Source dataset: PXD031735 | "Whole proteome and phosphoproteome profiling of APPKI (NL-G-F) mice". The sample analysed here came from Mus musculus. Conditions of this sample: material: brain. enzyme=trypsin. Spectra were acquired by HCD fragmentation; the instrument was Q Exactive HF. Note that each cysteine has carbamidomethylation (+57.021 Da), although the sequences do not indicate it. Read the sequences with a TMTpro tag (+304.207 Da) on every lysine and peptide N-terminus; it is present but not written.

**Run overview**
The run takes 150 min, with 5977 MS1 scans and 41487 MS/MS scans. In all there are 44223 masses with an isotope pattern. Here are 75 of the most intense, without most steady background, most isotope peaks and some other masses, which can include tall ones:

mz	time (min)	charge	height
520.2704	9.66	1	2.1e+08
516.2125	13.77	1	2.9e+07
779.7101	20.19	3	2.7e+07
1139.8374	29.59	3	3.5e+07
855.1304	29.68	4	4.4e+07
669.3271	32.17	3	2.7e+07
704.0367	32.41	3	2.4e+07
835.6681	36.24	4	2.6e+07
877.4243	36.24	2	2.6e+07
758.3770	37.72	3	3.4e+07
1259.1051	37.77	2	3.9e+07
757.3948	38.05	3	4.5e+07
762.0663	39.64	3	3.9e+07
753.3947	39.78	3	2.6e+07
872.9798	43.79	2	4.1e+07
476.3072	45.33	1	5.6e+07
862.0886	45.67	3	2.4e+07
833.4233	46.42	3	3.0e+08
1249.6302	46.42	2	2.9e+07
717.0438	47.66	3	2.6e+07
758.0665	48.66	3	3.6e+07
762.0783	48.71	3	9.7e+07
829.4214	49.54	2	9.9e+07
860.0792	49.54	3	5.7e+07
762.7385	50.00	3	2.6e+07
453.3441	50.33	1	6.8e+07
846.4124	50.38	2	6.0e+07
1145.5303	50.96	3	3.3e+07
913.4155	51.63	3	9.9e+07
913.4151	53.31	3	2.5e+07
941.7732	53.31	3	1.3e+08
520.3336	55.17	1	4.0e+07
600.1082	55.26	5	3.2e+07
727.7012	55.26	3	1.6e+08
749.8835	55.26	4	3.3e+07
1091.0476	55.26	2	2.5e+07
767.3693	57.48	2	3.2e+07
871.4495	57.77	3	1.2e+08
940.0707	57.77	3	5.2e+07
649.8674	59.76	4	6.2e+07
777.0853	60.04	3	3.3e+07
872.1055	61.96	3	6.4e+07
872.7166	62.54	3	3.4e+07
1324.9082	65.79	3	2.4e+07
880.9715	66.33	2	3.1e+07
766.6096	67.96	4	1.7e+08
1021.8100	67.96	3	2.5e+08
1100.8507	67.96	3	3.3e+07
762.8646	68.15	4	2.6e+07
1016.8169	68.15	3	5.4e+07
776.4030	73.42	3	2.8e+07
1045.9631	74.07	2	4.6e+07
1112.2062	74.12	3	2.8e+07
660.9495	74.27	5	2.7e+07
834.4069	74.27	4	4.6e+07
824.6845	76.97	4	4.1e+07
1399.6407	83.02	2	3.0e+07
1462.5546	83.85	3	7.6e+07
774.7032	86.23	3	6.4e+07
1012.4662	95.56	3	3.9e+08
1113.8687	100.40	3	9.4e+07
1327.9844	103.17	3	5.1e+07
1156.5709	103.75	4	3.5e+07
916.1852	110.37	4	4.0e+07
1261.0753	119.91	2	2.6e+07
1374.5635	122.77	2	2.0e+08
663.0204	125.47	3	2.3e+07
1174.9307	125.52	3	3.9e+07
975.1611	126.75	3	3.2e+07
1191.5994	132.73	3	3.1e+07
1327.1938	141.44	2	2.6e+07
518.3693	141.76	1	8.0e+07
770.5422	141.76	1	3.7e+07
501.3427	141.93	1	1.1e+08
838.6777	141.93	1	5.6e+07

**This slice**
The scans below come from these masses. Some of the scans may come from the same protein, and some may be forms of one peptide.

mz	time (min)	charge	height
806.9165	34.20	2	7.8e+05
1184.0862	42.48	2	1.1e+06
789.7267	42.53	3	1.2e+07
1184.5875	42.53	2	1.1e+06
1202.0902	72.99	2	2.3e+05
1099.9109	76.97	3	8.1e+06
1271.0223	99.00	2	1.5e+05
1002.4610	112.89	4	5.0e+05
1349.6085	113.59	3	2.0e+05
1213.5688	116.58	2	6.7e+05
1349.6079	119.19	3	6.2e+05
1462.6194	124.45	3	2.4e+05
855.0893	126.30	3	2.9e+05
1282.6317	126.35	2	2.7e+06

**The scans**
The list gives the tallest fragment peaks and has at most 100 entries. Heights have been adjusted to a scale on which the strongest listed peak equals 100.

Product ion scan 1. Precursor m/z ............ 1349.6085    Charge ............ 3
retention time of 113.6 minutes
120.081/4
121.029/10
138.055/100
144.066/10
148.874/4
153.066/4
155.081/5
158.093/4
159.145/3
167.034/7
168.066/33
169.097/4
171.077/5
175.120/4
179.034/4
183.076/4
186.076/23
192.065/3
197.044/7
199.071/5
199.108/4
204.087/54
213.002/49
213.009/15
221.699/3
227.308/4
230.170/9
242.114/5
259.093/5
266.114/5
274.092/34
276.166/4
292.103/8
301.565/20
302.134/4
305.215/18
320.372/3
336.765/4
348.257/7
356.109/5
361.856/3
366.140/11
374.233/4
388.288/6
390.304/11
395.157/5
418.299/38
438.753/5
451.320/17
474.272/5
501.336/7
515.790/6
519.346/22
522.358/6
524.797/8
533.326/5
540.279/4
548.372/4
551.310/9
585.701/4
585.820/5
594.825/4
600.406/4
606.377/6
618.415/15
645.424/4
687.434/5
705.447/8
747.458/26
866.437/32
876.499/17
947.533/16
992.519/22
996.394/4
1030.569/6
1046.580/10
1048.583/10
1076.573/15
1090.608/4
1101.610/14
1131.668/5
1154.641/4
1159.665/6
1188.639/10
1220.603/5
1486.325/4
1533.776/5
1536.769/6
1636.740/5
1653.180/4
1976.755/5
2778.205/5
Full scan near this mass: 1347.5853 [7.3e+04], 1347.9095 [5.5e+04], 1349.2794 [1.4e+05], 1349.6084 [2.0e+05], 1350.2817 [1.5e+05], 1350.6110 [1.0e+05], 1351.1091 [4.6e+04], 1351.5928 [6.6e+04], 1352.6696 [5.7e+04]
Plausible peptides:
1. LTVEEATAS(ph)VSEGGGLQGISM(ox)KDSDEEDEEDD 55%
2. LTVEEAT(ph)ASVSEGGGLQGISM(ox)KDSDEEDEEDD 20%
3. LTVEEATASVSEGGGLQGISM(ox)KDS(ph)DEEDEEDD 5%
4. something unlisted 20%
Too few site-determining ions to place the modification firmly.
Assigned peaks, assuming the first: 302.134 -> internal EAT, 305.215 -> tag ion, 390.304 -> a1, 418.299 -> b1, 501.336 -> b2-H2O, 519.346 -> b2, 600.406 -> b3-H2O, 618.415 -> b3, 747.458 -> b4, 876.499 -> b5, 947.533 -> b6, 1030.569 -> b7-H2O, 1048.583 -> b7, 1101.610 -> b8-H2O, 1188.639 -> b9-H3PO4

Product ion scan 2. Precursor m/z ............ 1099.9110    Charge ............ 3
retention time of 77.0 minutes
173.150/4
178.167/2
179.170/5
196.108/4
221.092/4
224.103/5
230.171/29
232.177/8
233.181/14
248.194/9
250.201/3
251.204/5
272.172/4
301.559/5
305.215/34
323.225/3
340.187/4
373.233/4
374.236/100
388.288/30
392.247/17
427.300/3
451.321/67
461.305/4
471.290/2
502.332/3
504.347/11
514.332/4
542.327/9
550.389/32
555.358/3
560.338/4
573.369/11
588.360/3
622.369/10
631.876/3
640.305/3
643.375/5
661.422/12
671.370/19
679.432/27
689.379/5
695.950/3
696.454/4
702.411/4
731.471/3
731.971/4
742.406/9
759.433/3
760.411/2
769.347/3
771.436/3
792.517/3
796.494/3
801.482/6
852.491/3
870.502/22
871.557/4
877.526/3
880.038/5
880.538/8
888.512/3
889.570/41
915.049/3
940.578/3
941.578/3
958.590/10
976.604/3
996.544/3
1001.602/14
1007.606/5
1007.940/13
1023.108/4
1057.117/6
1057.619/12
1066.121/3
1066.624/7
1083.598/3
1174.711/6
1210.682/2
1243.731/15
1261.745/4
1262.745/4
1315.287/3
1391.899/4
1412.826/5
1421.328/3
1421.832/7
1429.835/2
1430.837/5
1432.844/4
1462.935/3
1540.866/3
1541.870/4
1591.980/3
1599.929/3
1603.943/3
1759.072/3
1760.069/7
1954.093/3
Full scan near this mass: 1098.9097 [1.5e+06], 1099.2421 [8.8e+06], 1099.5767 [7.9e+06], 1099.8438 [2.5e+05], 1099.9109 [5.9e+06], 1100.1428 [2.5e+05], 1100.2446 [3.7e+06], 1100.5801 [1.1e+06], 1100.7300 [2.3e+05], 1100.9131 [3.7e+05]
Plausible peptides:
1. HLEQ(deam)RLKLMASDM(ox)IES(ph)CVK 20%
2. HLEQRLKLMASDM(ox)IES(ph)CVK isolated at M+1 10%
3. something unlisted 70%
The extra dalton could be deamidation or an isotope peak.
Assigned peaks, assuming the first: 305.215 -> tag ion, 451.321 -> y1, 550.389 -> y2, 555.358 -> b2, 880.038 -> b9^2, 880.538 -> b9^2 iso1, 1759.072 -> b9

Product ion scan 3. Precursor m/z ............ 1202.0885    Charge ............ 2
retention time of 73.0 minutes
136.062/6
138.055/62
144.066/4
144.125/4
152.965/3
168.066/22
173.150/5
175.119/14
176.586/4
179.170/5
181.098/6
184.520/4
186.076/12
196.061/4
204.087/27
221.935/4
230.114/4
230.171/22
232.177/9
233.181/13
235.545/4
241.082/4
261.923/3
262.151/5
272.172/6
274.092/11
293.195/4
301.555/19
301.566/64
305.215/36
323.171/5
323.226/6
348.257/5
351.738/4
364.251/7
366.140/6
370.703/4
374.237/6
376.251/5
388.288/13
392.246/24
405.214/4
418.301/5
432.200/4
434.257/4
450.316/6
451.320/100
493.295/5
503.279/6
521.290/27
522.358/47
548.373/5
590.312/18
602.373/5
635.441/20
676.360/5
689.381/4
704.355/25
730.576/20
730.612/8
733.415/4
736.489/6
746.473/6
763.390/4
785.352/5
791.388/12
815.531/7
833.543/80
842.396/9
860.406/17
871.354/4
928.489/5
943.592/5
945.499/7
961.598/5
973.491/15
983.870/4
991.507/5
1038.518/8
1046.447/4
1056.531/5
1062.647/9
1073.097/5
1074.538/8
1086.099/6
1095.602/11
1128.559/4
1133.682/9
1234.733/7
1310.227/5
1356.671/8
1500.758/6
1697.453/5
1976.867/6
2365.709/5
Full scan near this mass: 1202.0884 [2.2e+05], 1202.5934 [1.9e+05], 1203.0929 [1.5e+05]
Plausible peptides:
1. SES(ph)NSS(ph)ITATQPTLAK 80%
2. SES(ph)NS(ph)SITATQPTLAK 5%
3. SES(ph)NSSIT(ph)ATQPTLAK 5%
4. SESNS(ph)S(ph)ITATQPTLAK 5%
Too few site-determining ions to place the modification firmly.
Assigned peaks, assuming the first: 305.215 -> tag ion, 364.251 -> a1, 392.246 -> b1, 451.320 -> y1, 493.295 -> a2, 503.279 -> b2-H2O, 521.290 -> b2, 522.358 -> y2, 590.312 -> b3-H3PO4, 635.441 -> y3, 704.355 -> b4-H3PO4, 736.489 -> y4, 791.388 -> b5-H3PO4, 815.531 -> y5-H2O, 833.543 -> y5, 871.354 -> b5-H2O, 943.592 -> y6-H2O, 961.598 -> y6, 1062.647 -> y7, 1133.682 -> y8, 1234.733 -> y9

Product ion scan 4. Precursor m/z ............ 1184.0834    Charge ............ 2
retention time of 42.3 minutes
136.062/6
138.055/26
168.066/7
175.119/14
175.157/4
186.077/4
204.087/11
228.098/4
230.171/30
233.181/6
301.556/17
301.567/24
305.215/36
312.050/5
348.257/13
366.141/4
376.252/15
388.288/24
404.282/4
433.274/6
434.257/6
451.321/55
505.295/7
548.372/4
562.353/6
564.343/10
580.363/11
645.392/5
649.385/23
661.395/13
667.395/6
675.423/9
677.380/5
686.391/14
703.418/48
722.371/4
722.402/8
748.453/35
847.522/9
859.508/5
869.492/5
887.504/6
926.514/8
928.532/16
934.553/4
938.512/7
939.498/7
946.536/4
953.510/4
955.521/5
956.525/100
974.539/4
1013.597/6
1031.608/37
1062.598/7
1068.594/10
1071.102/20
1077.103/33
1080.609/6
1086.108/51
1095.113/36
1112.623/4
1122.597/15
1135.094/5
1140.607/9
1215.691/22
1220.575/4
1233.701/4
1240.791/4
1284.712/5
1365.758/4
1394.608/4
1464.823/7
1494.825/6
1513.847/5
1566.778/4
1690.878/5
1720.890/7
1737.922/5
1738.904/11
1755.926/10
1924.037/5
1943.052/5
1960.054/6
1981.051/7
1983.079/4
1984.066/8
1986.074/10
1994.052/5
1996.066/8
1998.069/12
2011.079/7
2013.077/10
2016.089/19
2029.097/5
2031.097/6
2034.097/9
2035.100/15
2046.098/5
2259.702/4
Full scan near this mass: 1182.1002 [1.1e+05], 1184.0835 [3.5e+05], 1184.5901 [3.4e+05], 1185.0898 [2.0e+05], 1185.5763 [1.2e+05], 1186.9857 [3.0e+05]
Plausible peptides:
1. AGGGRPSS(ph)PSPSVVS(ph)EK 85%
2. AGGGRPSSPS(ph)PSVVS(ph)EK 10%
Too few site-determining ions to place the modification firmly.
Assigned peaks, assuming the first: 305.215 -> tag ion, 348.257 -> a1, 366.141 -> internal VVS(ph), 376.252 -> b1, 433.274 -> b2, 451.321 -> y1, 562.353 -> y2-H2O, 580.363 -> y2, 649.385 -> y3-H3PO4, 675.423 -> a5, 686.391 -> b5-NH3, 703.418 -> b5, 748.453 -> y4-H3PO4, 847.522 -> y5-H3PO4, 859.508 -> a7, 869.492 -> b7-H2O, 887.504 -> b7, 934.553 -> y6-H3PO4, 956.525 -> b8-H3PO4, 1031.608 -> y7-H3PO4, 1135.094 -> precursor-H3PO4^2, 1140.607 -> b10-H3PO4, 1215.691 -> y9-H3PO4, 1220.575 -> b10-H2O, 1566.778 -> y12-H3PO4

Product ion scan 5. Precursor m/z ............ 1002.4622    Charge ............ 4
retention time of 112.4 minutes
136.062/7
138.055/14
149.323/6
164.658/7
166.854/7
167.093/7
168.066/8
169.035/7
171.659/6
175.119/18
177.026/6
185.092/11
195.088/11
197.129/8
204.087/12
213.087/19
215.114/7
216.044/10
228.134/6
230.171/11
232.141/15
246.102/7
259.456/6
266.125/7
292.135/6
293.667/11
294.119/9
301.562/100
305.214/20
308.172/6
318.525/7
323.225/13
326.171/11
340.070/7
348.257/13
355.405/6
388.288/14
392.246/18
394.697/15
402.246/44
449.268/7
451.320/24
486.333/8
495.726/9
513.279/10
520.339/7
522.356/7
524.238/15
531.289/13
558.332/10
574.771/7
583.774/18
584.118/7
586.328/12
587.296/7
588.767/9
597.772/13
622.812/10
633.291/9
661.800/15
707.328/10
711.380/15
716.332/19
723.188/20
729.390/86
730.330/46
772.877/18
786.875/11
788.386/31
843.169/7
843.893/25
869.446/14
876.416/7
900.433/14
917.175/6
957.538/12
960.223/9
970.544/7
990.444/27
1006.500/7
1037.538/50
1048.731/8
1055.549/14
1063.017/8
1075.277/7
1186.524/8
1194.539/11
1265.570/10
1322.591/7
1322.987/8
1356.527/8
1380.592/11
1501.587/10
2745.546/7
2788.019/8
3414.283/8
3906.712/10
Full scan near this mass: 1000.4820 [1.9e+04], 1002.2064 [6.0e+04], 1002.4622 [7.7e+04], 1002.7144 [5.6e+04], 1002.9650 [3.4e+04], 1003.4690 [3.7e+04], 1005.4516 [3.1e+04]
Plausible peptides:
1. SGHSDSNGFAGHINLPDLVQQSHS(ph)PAGT(ph)PTEGLGR isolated at M+2 55%
2. SGHSDS(ph)N(deam)GFAGHINLPDLVQQS(ph)HSPAGTPTEGLGR isolated at M+1 15%
3. SGHSDSNGFAGHINLPDLVQQS(ph)HS(ph)PAGTPTEGLGR isolated at M+2 5%
4. something unlisted 25%
Assigned peaks, assuming the first: 175.119 -> y1, 215.114 -> y2-NH3, 228.134 -> internal GLG, 232.141 -> y2, 266.125 -> internal AGH, 293.667 -> b3^2, 305.214 -> tag ion, 308.172 -> internal GHI, 326.171 -> internal LPD, 392.246 -> b1, 394.697 -> b5^2, 402.246 -> y4, 449.268 -> b2, 513.279 -> y5-H2O, 531.289 -> y5, 558.332 -> a3, 586.328 -> b3, 588.767 -> b9-NH3^2, 711.380 -> y7-H2O, 729.390 -> y7, 788.386 -> b5, 869.446 -> y9-H3PO4, 1037.538 -> y11-H3PO4, 1265.570 -> y23-NH3^2

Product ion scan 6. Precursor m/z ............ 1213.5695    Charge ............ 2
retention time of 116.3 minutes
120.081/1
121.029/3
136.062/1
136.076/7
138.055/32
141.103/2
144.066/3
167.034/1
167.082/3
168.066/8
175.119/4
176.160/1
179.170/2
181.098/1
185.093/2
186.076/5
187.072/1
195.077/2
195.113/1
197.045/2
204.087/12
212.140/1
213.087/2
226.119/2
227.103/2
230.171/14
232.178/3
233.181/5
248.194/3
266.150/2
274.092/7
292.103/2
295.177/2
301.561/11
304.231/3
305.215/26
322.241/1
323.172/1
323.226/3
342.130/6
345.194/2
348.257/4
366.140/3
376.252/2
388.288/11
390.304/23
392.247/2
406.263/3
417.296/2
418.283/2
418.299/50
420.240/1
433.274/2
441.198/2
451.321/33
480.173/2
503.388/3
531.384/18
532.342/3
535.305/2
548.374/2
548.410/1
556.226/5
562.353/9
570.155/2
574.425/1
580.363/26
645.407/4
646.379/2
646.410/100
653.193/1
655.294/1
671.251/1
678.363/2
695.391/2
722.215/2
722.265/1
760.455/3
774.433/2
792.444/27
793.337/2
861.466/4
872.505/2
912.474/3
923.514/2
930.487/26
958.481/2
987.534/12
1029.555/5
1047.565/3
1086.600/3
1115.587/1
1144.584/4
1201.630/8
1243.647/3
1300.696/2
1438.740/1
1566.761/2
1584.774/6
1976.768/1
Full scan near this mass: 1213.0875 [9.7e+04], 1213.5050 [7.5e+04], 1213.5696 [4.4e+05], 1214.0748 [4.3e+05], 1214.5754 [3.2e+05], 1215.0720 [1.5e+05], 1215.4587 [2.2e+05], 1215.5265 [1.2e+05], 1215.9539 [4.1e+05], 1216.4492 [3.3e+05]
Plausible peptides:
1. LLDPEDVDVS(ph)S(ph)PDEK 99%
Assigned peaks: 185.093 -> internal DP-CO, 213.087 -> internal DP, 227.103 -> internal PE, 305.215 -> tag ion, 342.130 -> internal DPE, 390.304 -> a1, 418.299 -> b1, 441.198 -> internal PEDV, 451.321 -> y1, 503.388 -> a2, 531.384 -> b2, 556.226 -> internal PEDVD, 562.353 -> y2-H2O, 580.363 -> y2, 646.410 -> b3, 655.294 -> internal PEDVDV, 678.363 -> y3-NH3, 695.391 -> y3, 774.433 -> y4-H2O, 792.444 -> y4, 861.466 -> y5-H3PO4, 872.505 -> b5, 987.534 -> b6, 1086.600 -> b7, 1201.630 -> b8, 1300.696 -> b9

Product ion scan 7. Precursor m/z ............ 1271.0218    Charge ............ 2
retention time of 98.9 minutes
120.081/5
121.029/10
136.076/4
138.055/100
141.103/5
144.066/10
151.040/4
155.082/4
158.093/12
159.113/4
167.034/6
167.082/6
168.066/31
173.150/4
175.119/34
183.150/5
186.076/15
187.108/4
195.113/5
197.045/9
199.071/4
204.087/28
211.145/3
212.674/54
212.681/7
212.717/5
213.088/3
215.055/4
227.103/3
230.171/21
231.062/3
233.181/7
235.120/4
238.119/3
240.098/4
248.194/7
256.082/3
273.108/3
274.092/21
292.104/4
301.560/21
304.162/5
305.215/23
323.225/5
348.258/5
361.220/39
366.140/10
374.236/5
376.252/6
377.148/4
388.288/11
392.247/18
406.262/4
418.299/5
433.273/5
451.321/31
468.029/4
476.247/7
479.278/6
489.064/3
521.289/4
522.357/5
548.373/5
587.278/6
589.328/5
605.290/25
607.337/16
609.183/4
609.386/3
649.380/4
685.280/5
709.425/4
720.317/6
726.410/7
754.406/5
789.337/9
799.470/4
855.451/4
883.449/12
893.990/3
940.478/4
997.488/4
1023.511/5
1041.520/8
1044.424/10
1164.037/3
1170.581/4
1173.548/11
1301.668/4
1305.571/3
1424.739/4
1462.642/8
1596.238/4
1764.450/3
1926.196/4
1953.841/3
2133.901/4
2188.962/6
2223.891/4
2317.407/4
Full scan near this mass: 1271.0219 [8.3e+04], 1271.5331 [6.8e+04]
Plausible peptides:
1. SSQFEGTFLGS(ph)ES(ph)DEDSVR 98%
Assigned peaks: 120.081 -> immonium F, 158.093 -> y1-NH3, 175.119 -> y1, 305.215 -> tag ion, 361.220 -> y3, 392.247 -> b1, 476.247 -> y4, 479.278 -> b2, 587.278 -> y5-H2O, 589.328 -> b3-H2O, 605.290 -> y5, 607.337 -> b3, 720.317 -> y6, 726.410 -> a4, 754.406 -> b4, 789.337 -> y7-H3PO4, 855.451 -> a5, 883.449 -> b5, 940.478 -> b6, 1023.511 -> b7-H2O, 1041.520 -> b7, 1170.581 -> b8-H2O, 1301.668 -> b9

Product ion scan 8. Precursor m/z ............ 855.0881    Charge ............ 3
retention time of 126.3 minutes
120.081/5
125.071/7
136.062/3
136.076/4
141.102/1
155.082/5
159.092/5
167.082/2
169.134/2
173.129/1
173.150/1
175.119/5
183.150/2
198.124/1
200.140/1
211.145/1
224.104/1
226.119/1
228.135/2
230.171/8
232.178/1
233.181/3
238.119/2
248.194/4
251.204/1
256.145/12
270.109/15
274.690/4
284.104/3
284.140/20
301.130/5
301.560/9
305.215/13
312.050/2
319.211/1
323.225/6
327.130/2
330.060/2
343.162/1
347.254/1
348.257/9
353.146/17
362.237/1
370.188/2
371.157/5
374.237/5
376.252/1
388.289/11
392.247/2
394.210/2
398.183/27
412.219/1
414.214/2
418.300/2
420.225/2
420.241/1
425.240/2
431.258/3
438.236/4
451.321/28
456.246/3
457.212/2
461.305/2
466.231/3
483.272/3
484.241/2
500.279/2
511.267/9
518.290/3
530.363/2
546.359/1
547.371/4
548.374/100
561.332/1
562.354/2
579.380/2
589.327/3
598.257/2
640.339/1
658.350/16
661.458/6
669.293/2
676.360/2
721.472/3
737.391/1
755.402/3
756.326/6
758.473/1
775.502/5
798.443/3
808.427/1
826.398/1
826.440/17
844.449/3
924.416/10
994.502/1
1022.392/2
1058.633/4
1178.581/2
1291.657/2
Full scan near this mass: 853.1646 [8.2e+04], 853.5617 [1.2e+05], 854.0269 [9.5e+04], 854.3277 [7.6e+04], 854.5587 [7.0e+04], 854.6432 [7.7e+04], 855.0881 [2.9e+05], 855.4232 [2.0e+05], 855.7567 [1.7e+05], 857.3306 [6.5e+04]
Plausible peptides:
1. S(ph)GSAS(ph)PAPGDTLPWNLPK 40%
2. SGS(ph)AS(ph)PAPGDTLPWNLPK 40%
3. SGS(ph)ASPAPGDT(ph)LPWNLPK 5%
4. S(ph)GSASPAPGDT(ph)LPWNLPK 5%
Too few site-determining ions to place the modification firmly.
Assigned peaks, assuming the first: 159.092 -> immonium W, 226.119 -> internal APG, 270.109 -> internal PGD, 274.690 -> y2^2, 305.215 -> tag ion, 371.157 -> internal PGDT, 398.183 -> internal PWN, 414.214 -> internal WNL, 431.258 -> b2-H3PO4, 451.321 -> y1, 484.241 -> internal PGDTL, 511.267 -> internal LPWN, 518.290 -> b3-H3PO4, 530.363 -> y2-H2O, 548.374 -> y2, 589.327 -> b4-H3PO4, 598.257 -> b3-H2O, 661.458 -> y3, 669.293 -> b4-H2O, 756.326 -> b5-H3PO4, 758.473 -> y4-NH3, 775.502 -> y4, 798.443 -> y12-NH3^2, 924.416 -> b7-H3PO4, 1022.392 -> b7, 1058.633 -> y6

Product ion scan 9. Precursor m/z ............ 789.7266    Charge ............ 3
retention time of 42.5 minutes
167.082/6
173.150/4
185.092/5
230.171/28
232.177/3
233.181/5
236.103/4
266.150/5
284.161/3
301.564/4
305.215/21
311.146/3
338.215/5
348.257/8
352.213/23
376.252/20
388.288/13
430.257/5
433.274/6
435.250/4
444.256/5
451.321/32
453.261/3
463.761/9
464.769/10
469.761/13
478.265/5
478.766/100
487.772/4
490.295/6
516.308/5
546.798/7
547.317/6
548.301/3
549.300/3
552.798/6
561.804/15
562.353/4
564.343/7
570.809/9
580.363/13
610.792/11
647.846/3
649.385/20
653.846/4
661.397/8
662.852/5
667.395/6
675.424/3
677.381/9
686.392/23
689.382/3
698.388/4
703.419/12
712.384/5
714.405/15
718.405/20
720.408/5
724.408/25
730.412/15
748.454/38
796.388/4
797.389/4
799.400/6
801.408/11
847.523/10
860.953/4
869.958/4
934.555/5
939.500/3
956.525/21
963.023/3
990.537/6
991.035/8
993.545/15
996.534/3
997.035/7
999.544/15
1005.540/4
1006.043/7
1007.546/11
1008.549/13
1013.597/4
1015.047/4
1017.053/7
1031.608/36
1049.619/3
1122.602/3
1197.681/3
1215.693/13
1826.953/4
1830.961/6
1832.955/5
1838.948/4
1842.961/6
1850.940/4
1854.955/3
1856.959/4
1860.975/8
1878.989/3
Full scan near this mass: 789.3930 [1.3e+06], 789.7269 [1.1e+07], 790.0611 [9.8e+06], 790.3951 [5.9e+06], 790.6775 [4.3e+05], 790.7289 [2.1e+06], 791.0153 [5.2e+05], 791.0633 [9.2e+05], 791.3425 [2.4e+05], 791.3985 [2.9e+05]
The same neutral mass as scan 4, in a different charge state and at about the same time. Shared peaks include that scan's b1, b2, b5, y1 and y2.
Plausible peptides:
1. AGGGRPSS(ph)PSPSVVS(ph)EK 90%
2. AGGGRPS(ph)SPSPSVVS(ph)EK 5%
Too few site-determining ions to place the modification firmly.
Assigned peaks, assuming the first: 167.082 -> internal PS-H2O, 185.092 -> internal PS, 266.150 -> internal PSV-H2O, 284.161 -> internal PSV, 305.215 -> tag ion, 348.257 -> a1, 352.213 -> b5^2, 376.252 -> b1, 433.274 -> b2, 435.250 -> b7-H2O^2, 444.256 -> b7^2, 451.321 -> y1, 478.766 -> b8-H3PO4^2, 490.295 -> b3, 516.308 -> y7-H3PO4^2, 547.317 -> b4, 562.353 -> y2-H2O, 570.809 -> b10-H3PO4^2, 580.363 -> y2, 610.792 -> b10-H2O^2, 649.385 -> y3-H3PO4, 662.852 -> b12-H3PO4^2, 675.424 -> a5, 686.392 -> b5-NH3, 703.419 -> b5, 712.384 -> b13-H3PO4^2, 748.454 -> y4-H3PO4, 847.523 -> y5-H3PO4, 934.555 -> y6-H3PO4, 956.525 -> b8-H3PO4, 1031.608 -> y7-H3PO4, 1215.693 -> y9-H3PO4

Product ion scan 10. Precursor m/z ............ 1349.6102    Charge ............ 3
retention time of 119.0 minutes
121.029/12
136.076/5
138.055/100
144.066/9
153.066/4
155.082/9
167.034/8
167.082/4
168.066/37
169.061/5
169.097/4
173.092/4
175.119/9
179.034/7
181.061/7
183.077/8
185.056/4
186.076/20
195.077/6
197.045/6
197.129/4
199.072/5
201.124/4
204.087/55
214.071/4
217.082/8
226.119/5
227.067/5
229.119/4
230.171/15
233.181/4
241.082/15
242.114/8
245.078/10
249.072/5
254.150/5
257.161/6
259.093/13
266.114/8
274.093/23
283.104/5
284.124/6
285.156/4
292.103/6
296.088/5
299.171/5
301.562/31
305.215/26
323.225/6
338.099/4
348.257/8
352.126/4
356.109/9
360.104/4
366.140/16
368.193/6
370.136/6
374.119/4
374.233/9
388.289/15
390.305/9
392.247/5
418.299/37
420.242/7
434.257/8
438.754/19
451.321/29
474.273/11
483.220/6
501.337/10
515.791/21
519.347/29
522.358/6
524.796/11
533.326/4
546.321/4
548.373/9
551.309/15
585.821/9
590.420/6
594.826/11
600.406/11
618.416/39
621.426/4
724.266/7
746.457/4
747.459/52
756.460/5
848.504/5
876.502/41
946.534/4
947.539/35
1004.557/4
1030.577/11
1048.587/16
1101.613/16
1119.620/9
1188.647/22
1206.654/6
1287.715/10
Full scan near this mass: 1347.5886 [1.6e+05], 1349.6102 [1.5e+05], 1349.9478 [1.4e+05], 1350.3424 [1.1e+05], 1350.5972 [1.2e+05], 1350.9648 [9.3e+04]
Plausible peptides:
1. LTVEEATASVSEGGGLQGISM(ox)KDS(ph)DEEDEEDD 35%
2. LTVEEATASVSEGGGLQGIS(ph)M(ox)KDSDEEDEEDD 25%
3. LTVEEATAS(ph)VSEGGGLQGISM(ox)KDSDEEDEEDD 15%
4. LTVEEATASVS(ph)EGGGLQGISM(ox)KDSDEEDEEDD 10%
Too few site-determining ions to place the modification firmly.
Assigned peaks, assuming the first: 249.072 -> y2, 285.156 -> internal GGGL, 299.171 -> internal GLQ, 305.215 -> tag ion, 356.109 -> internal DEE-H2O, 360.104 -> y3-H2O, 374.119 -> internal DEE, 390.305 -> a1, 418.299 -> b1, 501.337 -> b2-H2O, 519.347 -> b2, 590.420 -> a3, 600.406 -> b3-H2O, 618.416 -> b3, 747.459 -> b4, 848.504 -> a5, 876.502 -> b5, 947.539 -> b6, 1030.577 -> b7-H2O, 1048.587 -> b7, 1101.613 -> b8-H2O, 1119.620 -> b8, 1188.647 -> b9-H2O, 1206.654 -> b9, 1287.715 -> b10-H2O

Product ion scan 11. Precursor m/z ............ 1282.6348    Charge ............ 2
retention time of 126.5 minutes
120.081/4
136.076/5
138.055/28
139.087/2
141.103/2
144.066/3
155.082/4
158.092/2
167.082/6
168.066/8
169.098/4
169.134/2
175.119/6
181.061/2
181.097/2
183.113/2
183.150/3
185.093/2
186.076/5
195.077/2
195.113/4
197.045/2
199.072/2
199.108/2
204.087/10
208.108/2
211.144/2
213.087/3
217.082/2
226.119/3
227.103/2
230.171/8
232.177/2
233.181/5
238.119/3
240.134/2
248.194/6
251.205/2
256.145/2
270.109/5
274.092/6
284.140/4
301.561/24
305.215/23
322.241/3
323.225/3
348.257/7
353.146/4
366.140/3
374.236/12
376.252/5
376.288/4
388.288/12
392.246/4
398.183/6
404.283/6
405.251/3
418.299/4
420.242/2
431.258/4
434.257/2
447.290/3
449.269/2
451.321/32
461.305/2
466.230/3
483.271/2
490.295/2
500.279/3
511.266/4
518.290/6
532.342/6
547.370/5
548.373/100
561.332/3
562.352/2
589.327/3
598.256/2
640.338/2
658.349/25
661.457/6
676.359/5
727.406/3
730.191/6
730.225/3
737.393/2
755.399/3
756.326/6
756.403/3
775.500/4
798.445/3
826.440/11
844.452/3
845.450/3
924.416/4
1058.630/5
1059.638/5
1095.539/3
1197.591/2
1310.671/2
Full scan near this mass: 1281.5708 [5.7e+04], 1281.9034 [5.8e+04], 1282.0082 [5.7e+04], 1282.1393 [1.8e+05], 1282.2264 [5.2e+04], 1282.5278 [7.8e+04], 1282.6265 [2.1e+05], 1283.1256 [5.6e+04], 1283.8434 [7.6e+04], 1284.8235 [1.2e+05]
Plausible peptides:
1. SGS(ph)ASPAPGDT(ph)LPWNLPK isolated at M+1 70%
2. S(ph)GSASPAPGDT(ph)LPWNLPK isolated at M+1 15%
3. SGS(ph)AS(ph)PAPGDTLPWNLPK isolated at M+1 5%
Too few site-determining ions to place the modification firmly.
Assigned peaks, assuming the first: 226.119 -> internal APG, 270.109 -> internal PGD, 305.215 -> tag ion, 392.246 -> b1, 398.183 -> internal PWN, 431.258 -> b2-H2O, 449.269 -> b2, 451.321 -> y1, 511.266 -> internal LPWN, 518.290 -> b3-H3PO4, 548.373 -> y2, 589.327 -> b4-H3PO4, 598.256 -> b3-H2O, 661.457 -> y3, 676.359 -> b5-H3PO4, 756.326 -> b5-H2O, 775.500 -> y4, 844.452 -> b7-H3PO4, 845.450 -> b7-H3PO4 iso1, 924.416 -> b7-H2O, 1058.630 -> y6, 1059.638 -> y6 iso1

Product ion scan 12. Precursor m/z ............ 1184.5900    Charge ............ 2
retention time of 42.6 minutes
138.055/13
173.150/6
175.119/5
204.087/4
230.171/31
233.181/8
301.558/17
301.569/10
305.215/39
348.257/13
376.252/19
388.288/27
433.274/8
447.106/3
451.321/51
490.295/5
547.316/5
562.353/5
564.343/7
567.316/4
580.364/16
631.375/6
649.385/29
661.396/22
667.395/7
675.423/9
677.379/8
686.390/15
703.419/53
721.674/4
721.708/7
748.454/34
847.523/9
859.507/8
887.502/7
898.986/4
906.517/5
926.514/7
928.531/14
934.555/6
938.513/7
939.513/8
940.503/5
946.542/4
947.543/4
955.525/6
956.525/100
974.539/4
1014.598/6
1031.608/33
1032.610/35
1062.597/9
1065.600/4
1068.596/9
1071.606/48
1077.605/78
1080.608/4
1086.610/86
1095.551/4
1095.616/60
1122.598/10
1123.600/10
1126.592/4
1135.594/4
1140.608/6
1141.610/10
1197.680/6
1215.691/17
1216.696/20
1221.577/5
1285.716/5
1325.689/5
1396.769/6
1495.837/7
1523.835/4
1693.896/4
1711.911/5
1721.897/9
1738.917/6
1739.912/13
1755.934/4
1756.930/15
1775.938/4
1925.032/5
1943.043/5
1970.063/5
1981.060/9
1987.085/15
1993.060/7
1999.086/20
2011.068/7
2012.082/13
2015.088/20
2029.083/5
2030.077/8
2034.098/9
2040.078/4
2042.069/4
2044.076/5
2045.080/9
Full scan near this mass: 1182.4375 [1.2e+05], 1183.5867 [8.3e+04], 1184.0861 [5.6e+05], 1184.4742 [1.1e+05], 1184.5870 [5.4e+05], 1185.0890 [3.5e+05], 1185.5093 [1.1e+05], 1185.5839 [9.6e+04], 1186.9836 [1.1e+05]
Plausible peptides:
1. AGGGRPSS(ph)PSPSVVS(ph)EK isolated at M+1 85%
2. AGGGRPSSPS(ph)PSVVS(ph)EK isolated at M+1 15%
Too few site-determining ions to place the modification firmly.
Assigned peaks, assuming the first: 305.215 -> tag ion, 348.257 -> a1, 376.252 -> b1, 433.274 -> b2, 451.321 -> y1, 490.295 -> b3, 547.316 -> b4, 562.353 -> y2-H2O, 567.316 -> internal PSPSVV, 580.364 -> y2, 649.385 -> y3-H3PO4, 675.423 -> a5, 686.390 -> b5-NH3, 703.419 -> b5, 748.454 -> y4-H3PO4, 847.523 -> y5-H3PO4, 859.507 -> a7, 887.502 -> b7, 934.555 -> y6-H3PO4, 956.525 -> b8-H3PO4, 1031.608 -> y7-H3PO4, 1032.610 -> y7-H3PO4 iso1, 1140.608 -> b10-H3PO4, 1141.610 -> b10-H3PO4 iso1, 1215.691 -> y9-H3PO4, 1216.696 -> y9-H3PO4 iso1

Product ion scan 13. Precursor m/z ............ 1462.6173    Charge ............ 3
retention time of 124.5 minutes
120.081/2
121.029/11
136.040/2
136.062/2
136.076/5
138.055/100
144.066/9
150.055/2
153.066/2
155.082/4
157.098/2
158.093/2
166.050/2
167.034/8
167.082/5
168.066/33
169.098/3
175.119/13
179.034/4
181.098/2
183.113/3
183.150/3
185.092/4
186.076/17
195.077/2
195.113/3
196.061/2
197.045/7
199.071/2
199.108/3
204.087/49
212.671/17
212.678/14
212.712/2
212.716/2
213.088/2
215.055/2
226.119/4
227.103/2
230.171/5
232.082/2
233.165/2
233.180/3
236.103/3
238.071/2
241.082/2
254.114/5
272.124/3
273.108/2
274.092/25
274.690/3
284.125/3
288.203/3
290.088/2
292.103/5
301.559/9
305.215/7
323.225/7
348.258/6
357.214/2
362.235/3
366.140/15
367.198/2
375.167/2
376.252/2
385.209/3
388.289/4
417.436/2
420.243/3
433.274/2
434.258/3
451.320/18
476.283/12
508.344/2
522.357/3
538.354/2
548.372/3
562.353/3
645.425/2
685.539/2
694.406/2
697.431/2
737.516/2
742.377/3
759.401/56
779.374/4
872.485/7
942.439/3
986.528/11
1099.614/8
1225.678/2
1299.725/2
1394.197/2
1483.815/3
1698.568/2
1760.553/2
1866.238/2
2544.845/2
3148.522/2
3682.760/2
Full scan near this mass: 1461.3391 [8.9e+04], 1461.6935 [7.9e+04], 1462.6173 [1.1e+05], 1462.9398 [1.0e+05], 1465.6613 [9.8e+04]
Plausible peptides:
1. DETEYEY(ph)SGSEEEEEENDS(ph)GEPSSILNLPGESTLR isolated at M+1 20%
2. DETEYEY(ph)SGS(ph)EEEEEENDSGEPSSILNLPGESTLR isolated at M+1 15%
3. DETEYEY(ph)S(ph)GSEEEEEENDSGEPSSILNLPGESTLR isolated at M+1 15%
4. DETEYEYS(ph)GSEEEEEENDS(ph)GEPSSILNLPGESTLR isolated at M+1 10%
5. something unlisted 40%
Too few site-determining ions to place the modification firmly.
Assigned peaks, assuming the first: 136.076 -> immonium Y, 158.093 -> y1-NH3, 175.119 -> y1, 254.114 -> internal PSS-H2O, 272.124 -> internal PSS, 284.125 -> internal GEP, 288.203 -> y2, 305.215 -> tag ion, 385.209 -> internal PSSI, 420.243 -> b1, 476.283 -> y4, 742.377 -> y7-NH3, 759.401 -> y7, 779.374 -> b4, 872.485 -> y8, 942.439 -> b5, 986.528 -> y9, 1099.614 -> y10, 1299.725 -> y12, 1483.815 -> y14

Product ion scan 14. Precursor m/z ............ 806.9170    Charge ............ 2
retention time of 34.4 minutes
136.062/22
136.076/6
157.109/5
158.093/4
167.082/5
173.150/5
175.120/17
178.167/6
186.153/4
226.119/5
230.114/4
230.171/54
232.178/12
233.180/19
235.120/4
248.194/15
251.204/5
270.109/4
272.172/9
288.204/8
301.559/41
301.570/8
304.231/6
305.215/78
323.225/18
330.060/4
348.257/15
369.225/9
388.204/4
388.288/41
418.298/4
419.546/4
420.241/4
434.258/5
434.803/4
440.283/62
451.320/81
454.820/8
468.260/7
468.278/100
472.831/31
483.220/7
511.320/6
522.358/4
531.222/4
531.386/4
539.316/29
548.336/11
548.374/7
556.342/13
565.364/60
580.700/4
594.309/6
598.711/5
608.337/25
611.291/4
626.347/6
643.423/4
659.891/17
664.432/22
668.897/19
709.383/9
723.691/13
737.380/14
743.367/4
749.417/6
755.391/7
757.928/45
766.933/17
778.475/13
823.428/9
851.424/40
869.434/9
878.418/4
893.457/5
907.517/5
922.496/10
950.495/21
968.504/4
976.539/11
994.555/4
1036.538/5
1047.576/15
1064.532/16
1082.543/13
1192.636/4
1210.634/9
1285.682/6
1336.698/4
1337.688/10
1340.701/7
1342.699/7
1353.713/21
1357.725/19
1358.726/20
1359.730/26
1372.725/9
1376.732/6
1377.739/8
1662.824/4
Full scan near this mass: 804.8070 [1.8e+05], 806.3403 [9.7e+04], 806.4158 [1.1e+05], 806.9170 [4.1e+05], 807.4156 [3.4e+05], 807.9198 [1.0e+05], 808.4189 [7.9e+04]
Plausible peptides:
1. YAS(ph)ENVNK 99%
Assigned peaks: 136.076 -> immonium Y, 305.215 -> tag ion, 440.283 -> a1, 451.320 -> y1, 468.278 -> b1, 511.320 -> a2, 539.316 -> b2, 548.336 -> y2-NH3, 565.364 -> y2, 608.337 -> b3-H3PO4, 664.432 -> y3, 737.380 -> b4-H3PO4, 757.928 -> precursor-H3PO4^2, 778.475 -> y4, 851.424 -> b5-H3PO4, 907.517 -> y5, 950.495 -> b6-H3PO4, 976.539 -> y6-H3PO4, 1047.576 -> y7-H3PO4, 1064.532 -> b7-H3PO4

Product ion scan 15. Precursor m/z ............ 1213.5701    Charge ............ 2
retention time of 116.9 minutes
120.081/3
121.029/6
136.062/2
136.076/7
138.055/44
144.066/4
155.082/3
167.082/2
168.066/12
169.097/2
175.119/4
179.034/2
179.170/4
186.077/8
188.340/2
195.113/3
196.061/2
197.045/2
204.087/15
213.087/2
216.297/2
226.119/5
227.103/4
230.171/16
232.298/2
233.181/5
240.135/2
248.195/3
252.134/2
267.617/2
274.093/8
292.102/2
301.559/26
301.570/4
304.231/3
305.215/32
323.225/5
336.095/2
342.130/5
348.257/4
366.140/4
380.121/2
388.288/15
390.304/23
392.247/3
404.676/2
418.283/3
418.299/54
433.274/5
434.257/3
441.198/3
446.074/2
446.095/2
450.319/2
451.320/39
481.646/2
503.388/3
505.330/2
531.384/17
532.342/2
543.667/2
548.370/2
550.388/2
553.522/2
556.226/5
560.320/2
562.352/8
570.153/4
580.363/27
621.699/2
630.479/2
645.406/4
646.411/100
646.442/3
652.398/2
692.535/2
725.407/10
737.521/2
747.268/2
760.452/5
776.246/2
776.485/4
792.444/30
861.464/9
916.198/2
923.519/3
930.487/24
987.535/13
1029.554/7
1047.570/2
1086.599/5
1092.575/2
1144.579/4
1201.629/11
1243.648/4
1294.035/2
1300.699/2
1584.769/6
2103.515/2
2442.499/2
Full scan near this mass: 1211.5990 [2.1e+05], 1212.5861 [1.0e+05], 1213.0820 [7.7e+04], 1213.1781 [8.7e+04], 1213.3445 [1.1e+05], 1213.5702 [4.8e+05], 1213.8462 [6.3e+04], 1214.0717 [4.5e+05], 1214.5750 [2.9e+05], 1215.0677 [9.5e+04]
Same precursor as scan 6. The peaks in common include that scan's b3, b6, b7, b8, b9, y1, y2 and y4.
Plausible peptides:
1. LLDPEDVDVS(ph)S(ph)PDEK 99%
Assigned peaks: 213.087 -> internal DP, 227.103 -> internal PE, 305.215 -> tag ion, 342.130 -> internal DPE, 390.304 -> a1, 418.299 -> b1, 441.198 -> internal PEDV, 451.320 -> y1, 503.388 -> a2, 531.384 -> b2, 556.226 -> internal PEDVD, 562.352 -> y2-H2O, 580.363 -> y2, 646.411 -> b3, 792.444 -> y4, 861.464 -> y5-H3PO4, 987.535 -> b6, 1086.599 -> b7, 1201.629 -> b8, 1300.699 -> b9

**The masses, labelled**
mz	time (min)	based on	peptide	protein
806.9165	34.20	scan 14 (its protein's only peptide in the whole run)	YAS(ph)ENVNK	Rab1a (or a close relative) (rests on one peptide)
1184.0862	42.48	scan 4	AGGGRPSS(ph)PSPSVVS(ph)EK (site uncertain)	Cadps
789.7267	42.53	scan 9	AGGGRPSS(ph)PSPSVVS(ph)EK (site uncertain)	Cadps
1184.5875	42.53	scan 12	AGGGRPSS(ph)PSPSVVS(ph)EK isolated at M+1 (site uncertain)	Cadps
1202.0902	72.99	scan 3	SES(ph)NSS(ph)ITATQPTLAK (site uncertain)	Dst
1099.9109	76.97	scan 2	HLEQ(deam)RLKLMASDM(ox)IES(ph)CVK (only a guess)	Cadps, if the peptide is right
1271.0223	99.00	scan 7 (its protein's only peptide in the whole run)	SSQFEGTFLGS(ph)ES(ph)DEDSVR	Setd2 (rests on one peptide)
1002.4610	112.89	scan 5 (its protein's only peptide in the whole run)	SGHSDSNGFAGHINLPDLVQQSHS(ph)PAGT(ph)PTEGLGR isolated at M+2 (uncertain)	Tnik, if the peptide is right (rests on one peptide)
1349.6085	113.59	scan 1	LTVEEATAS(ph)VSEGGGLQGISM(ox)KDSDEEDEEDD (uncertain)	Cadps, if the peptide is right
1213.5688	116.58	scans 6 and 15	LLDPEDVDVS(ph)S(ph)PDEK	Dst
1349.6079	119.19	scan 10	LTVEEATASVSEGGGLQGISM(ox)KDS(ph)DEEDEEDD (site uncertain)	Cadps
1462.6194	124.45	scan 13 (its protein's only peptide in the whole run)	DETEYEY(ph)SGSEEEEEENDS(ph)GEPSSILNLPGESTLR isolated at M+1 (only a guess)	Tnik, if the peptide is right (rests on one peptide)
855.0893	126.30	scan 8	S(ph)GSAS(ph)PAPGDTLPWNLPK (site uncertain)	Dst
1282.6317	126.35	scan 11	SGS(ph)ASPAPGDT(ph)LPWNLPK isolated at M+1 (site uncertain)	Dst

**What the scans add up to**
- Scans 3, 6, 8, 11 and 15: 3 peptides of Dystonin (Dst, S4R1P5). These scans cover residues 166-183, 405-419 and 7471-7486 of its 7717 residues.
- Scans 4, 9, 10 and 12: 2 peptides of Calcium-dependent secretion activator 1 (Cadps, Q80TJ1). These scans cover residues 82-98 and 1324-1355 of its 1355 residues. Scans 1 and 2 may belong here too.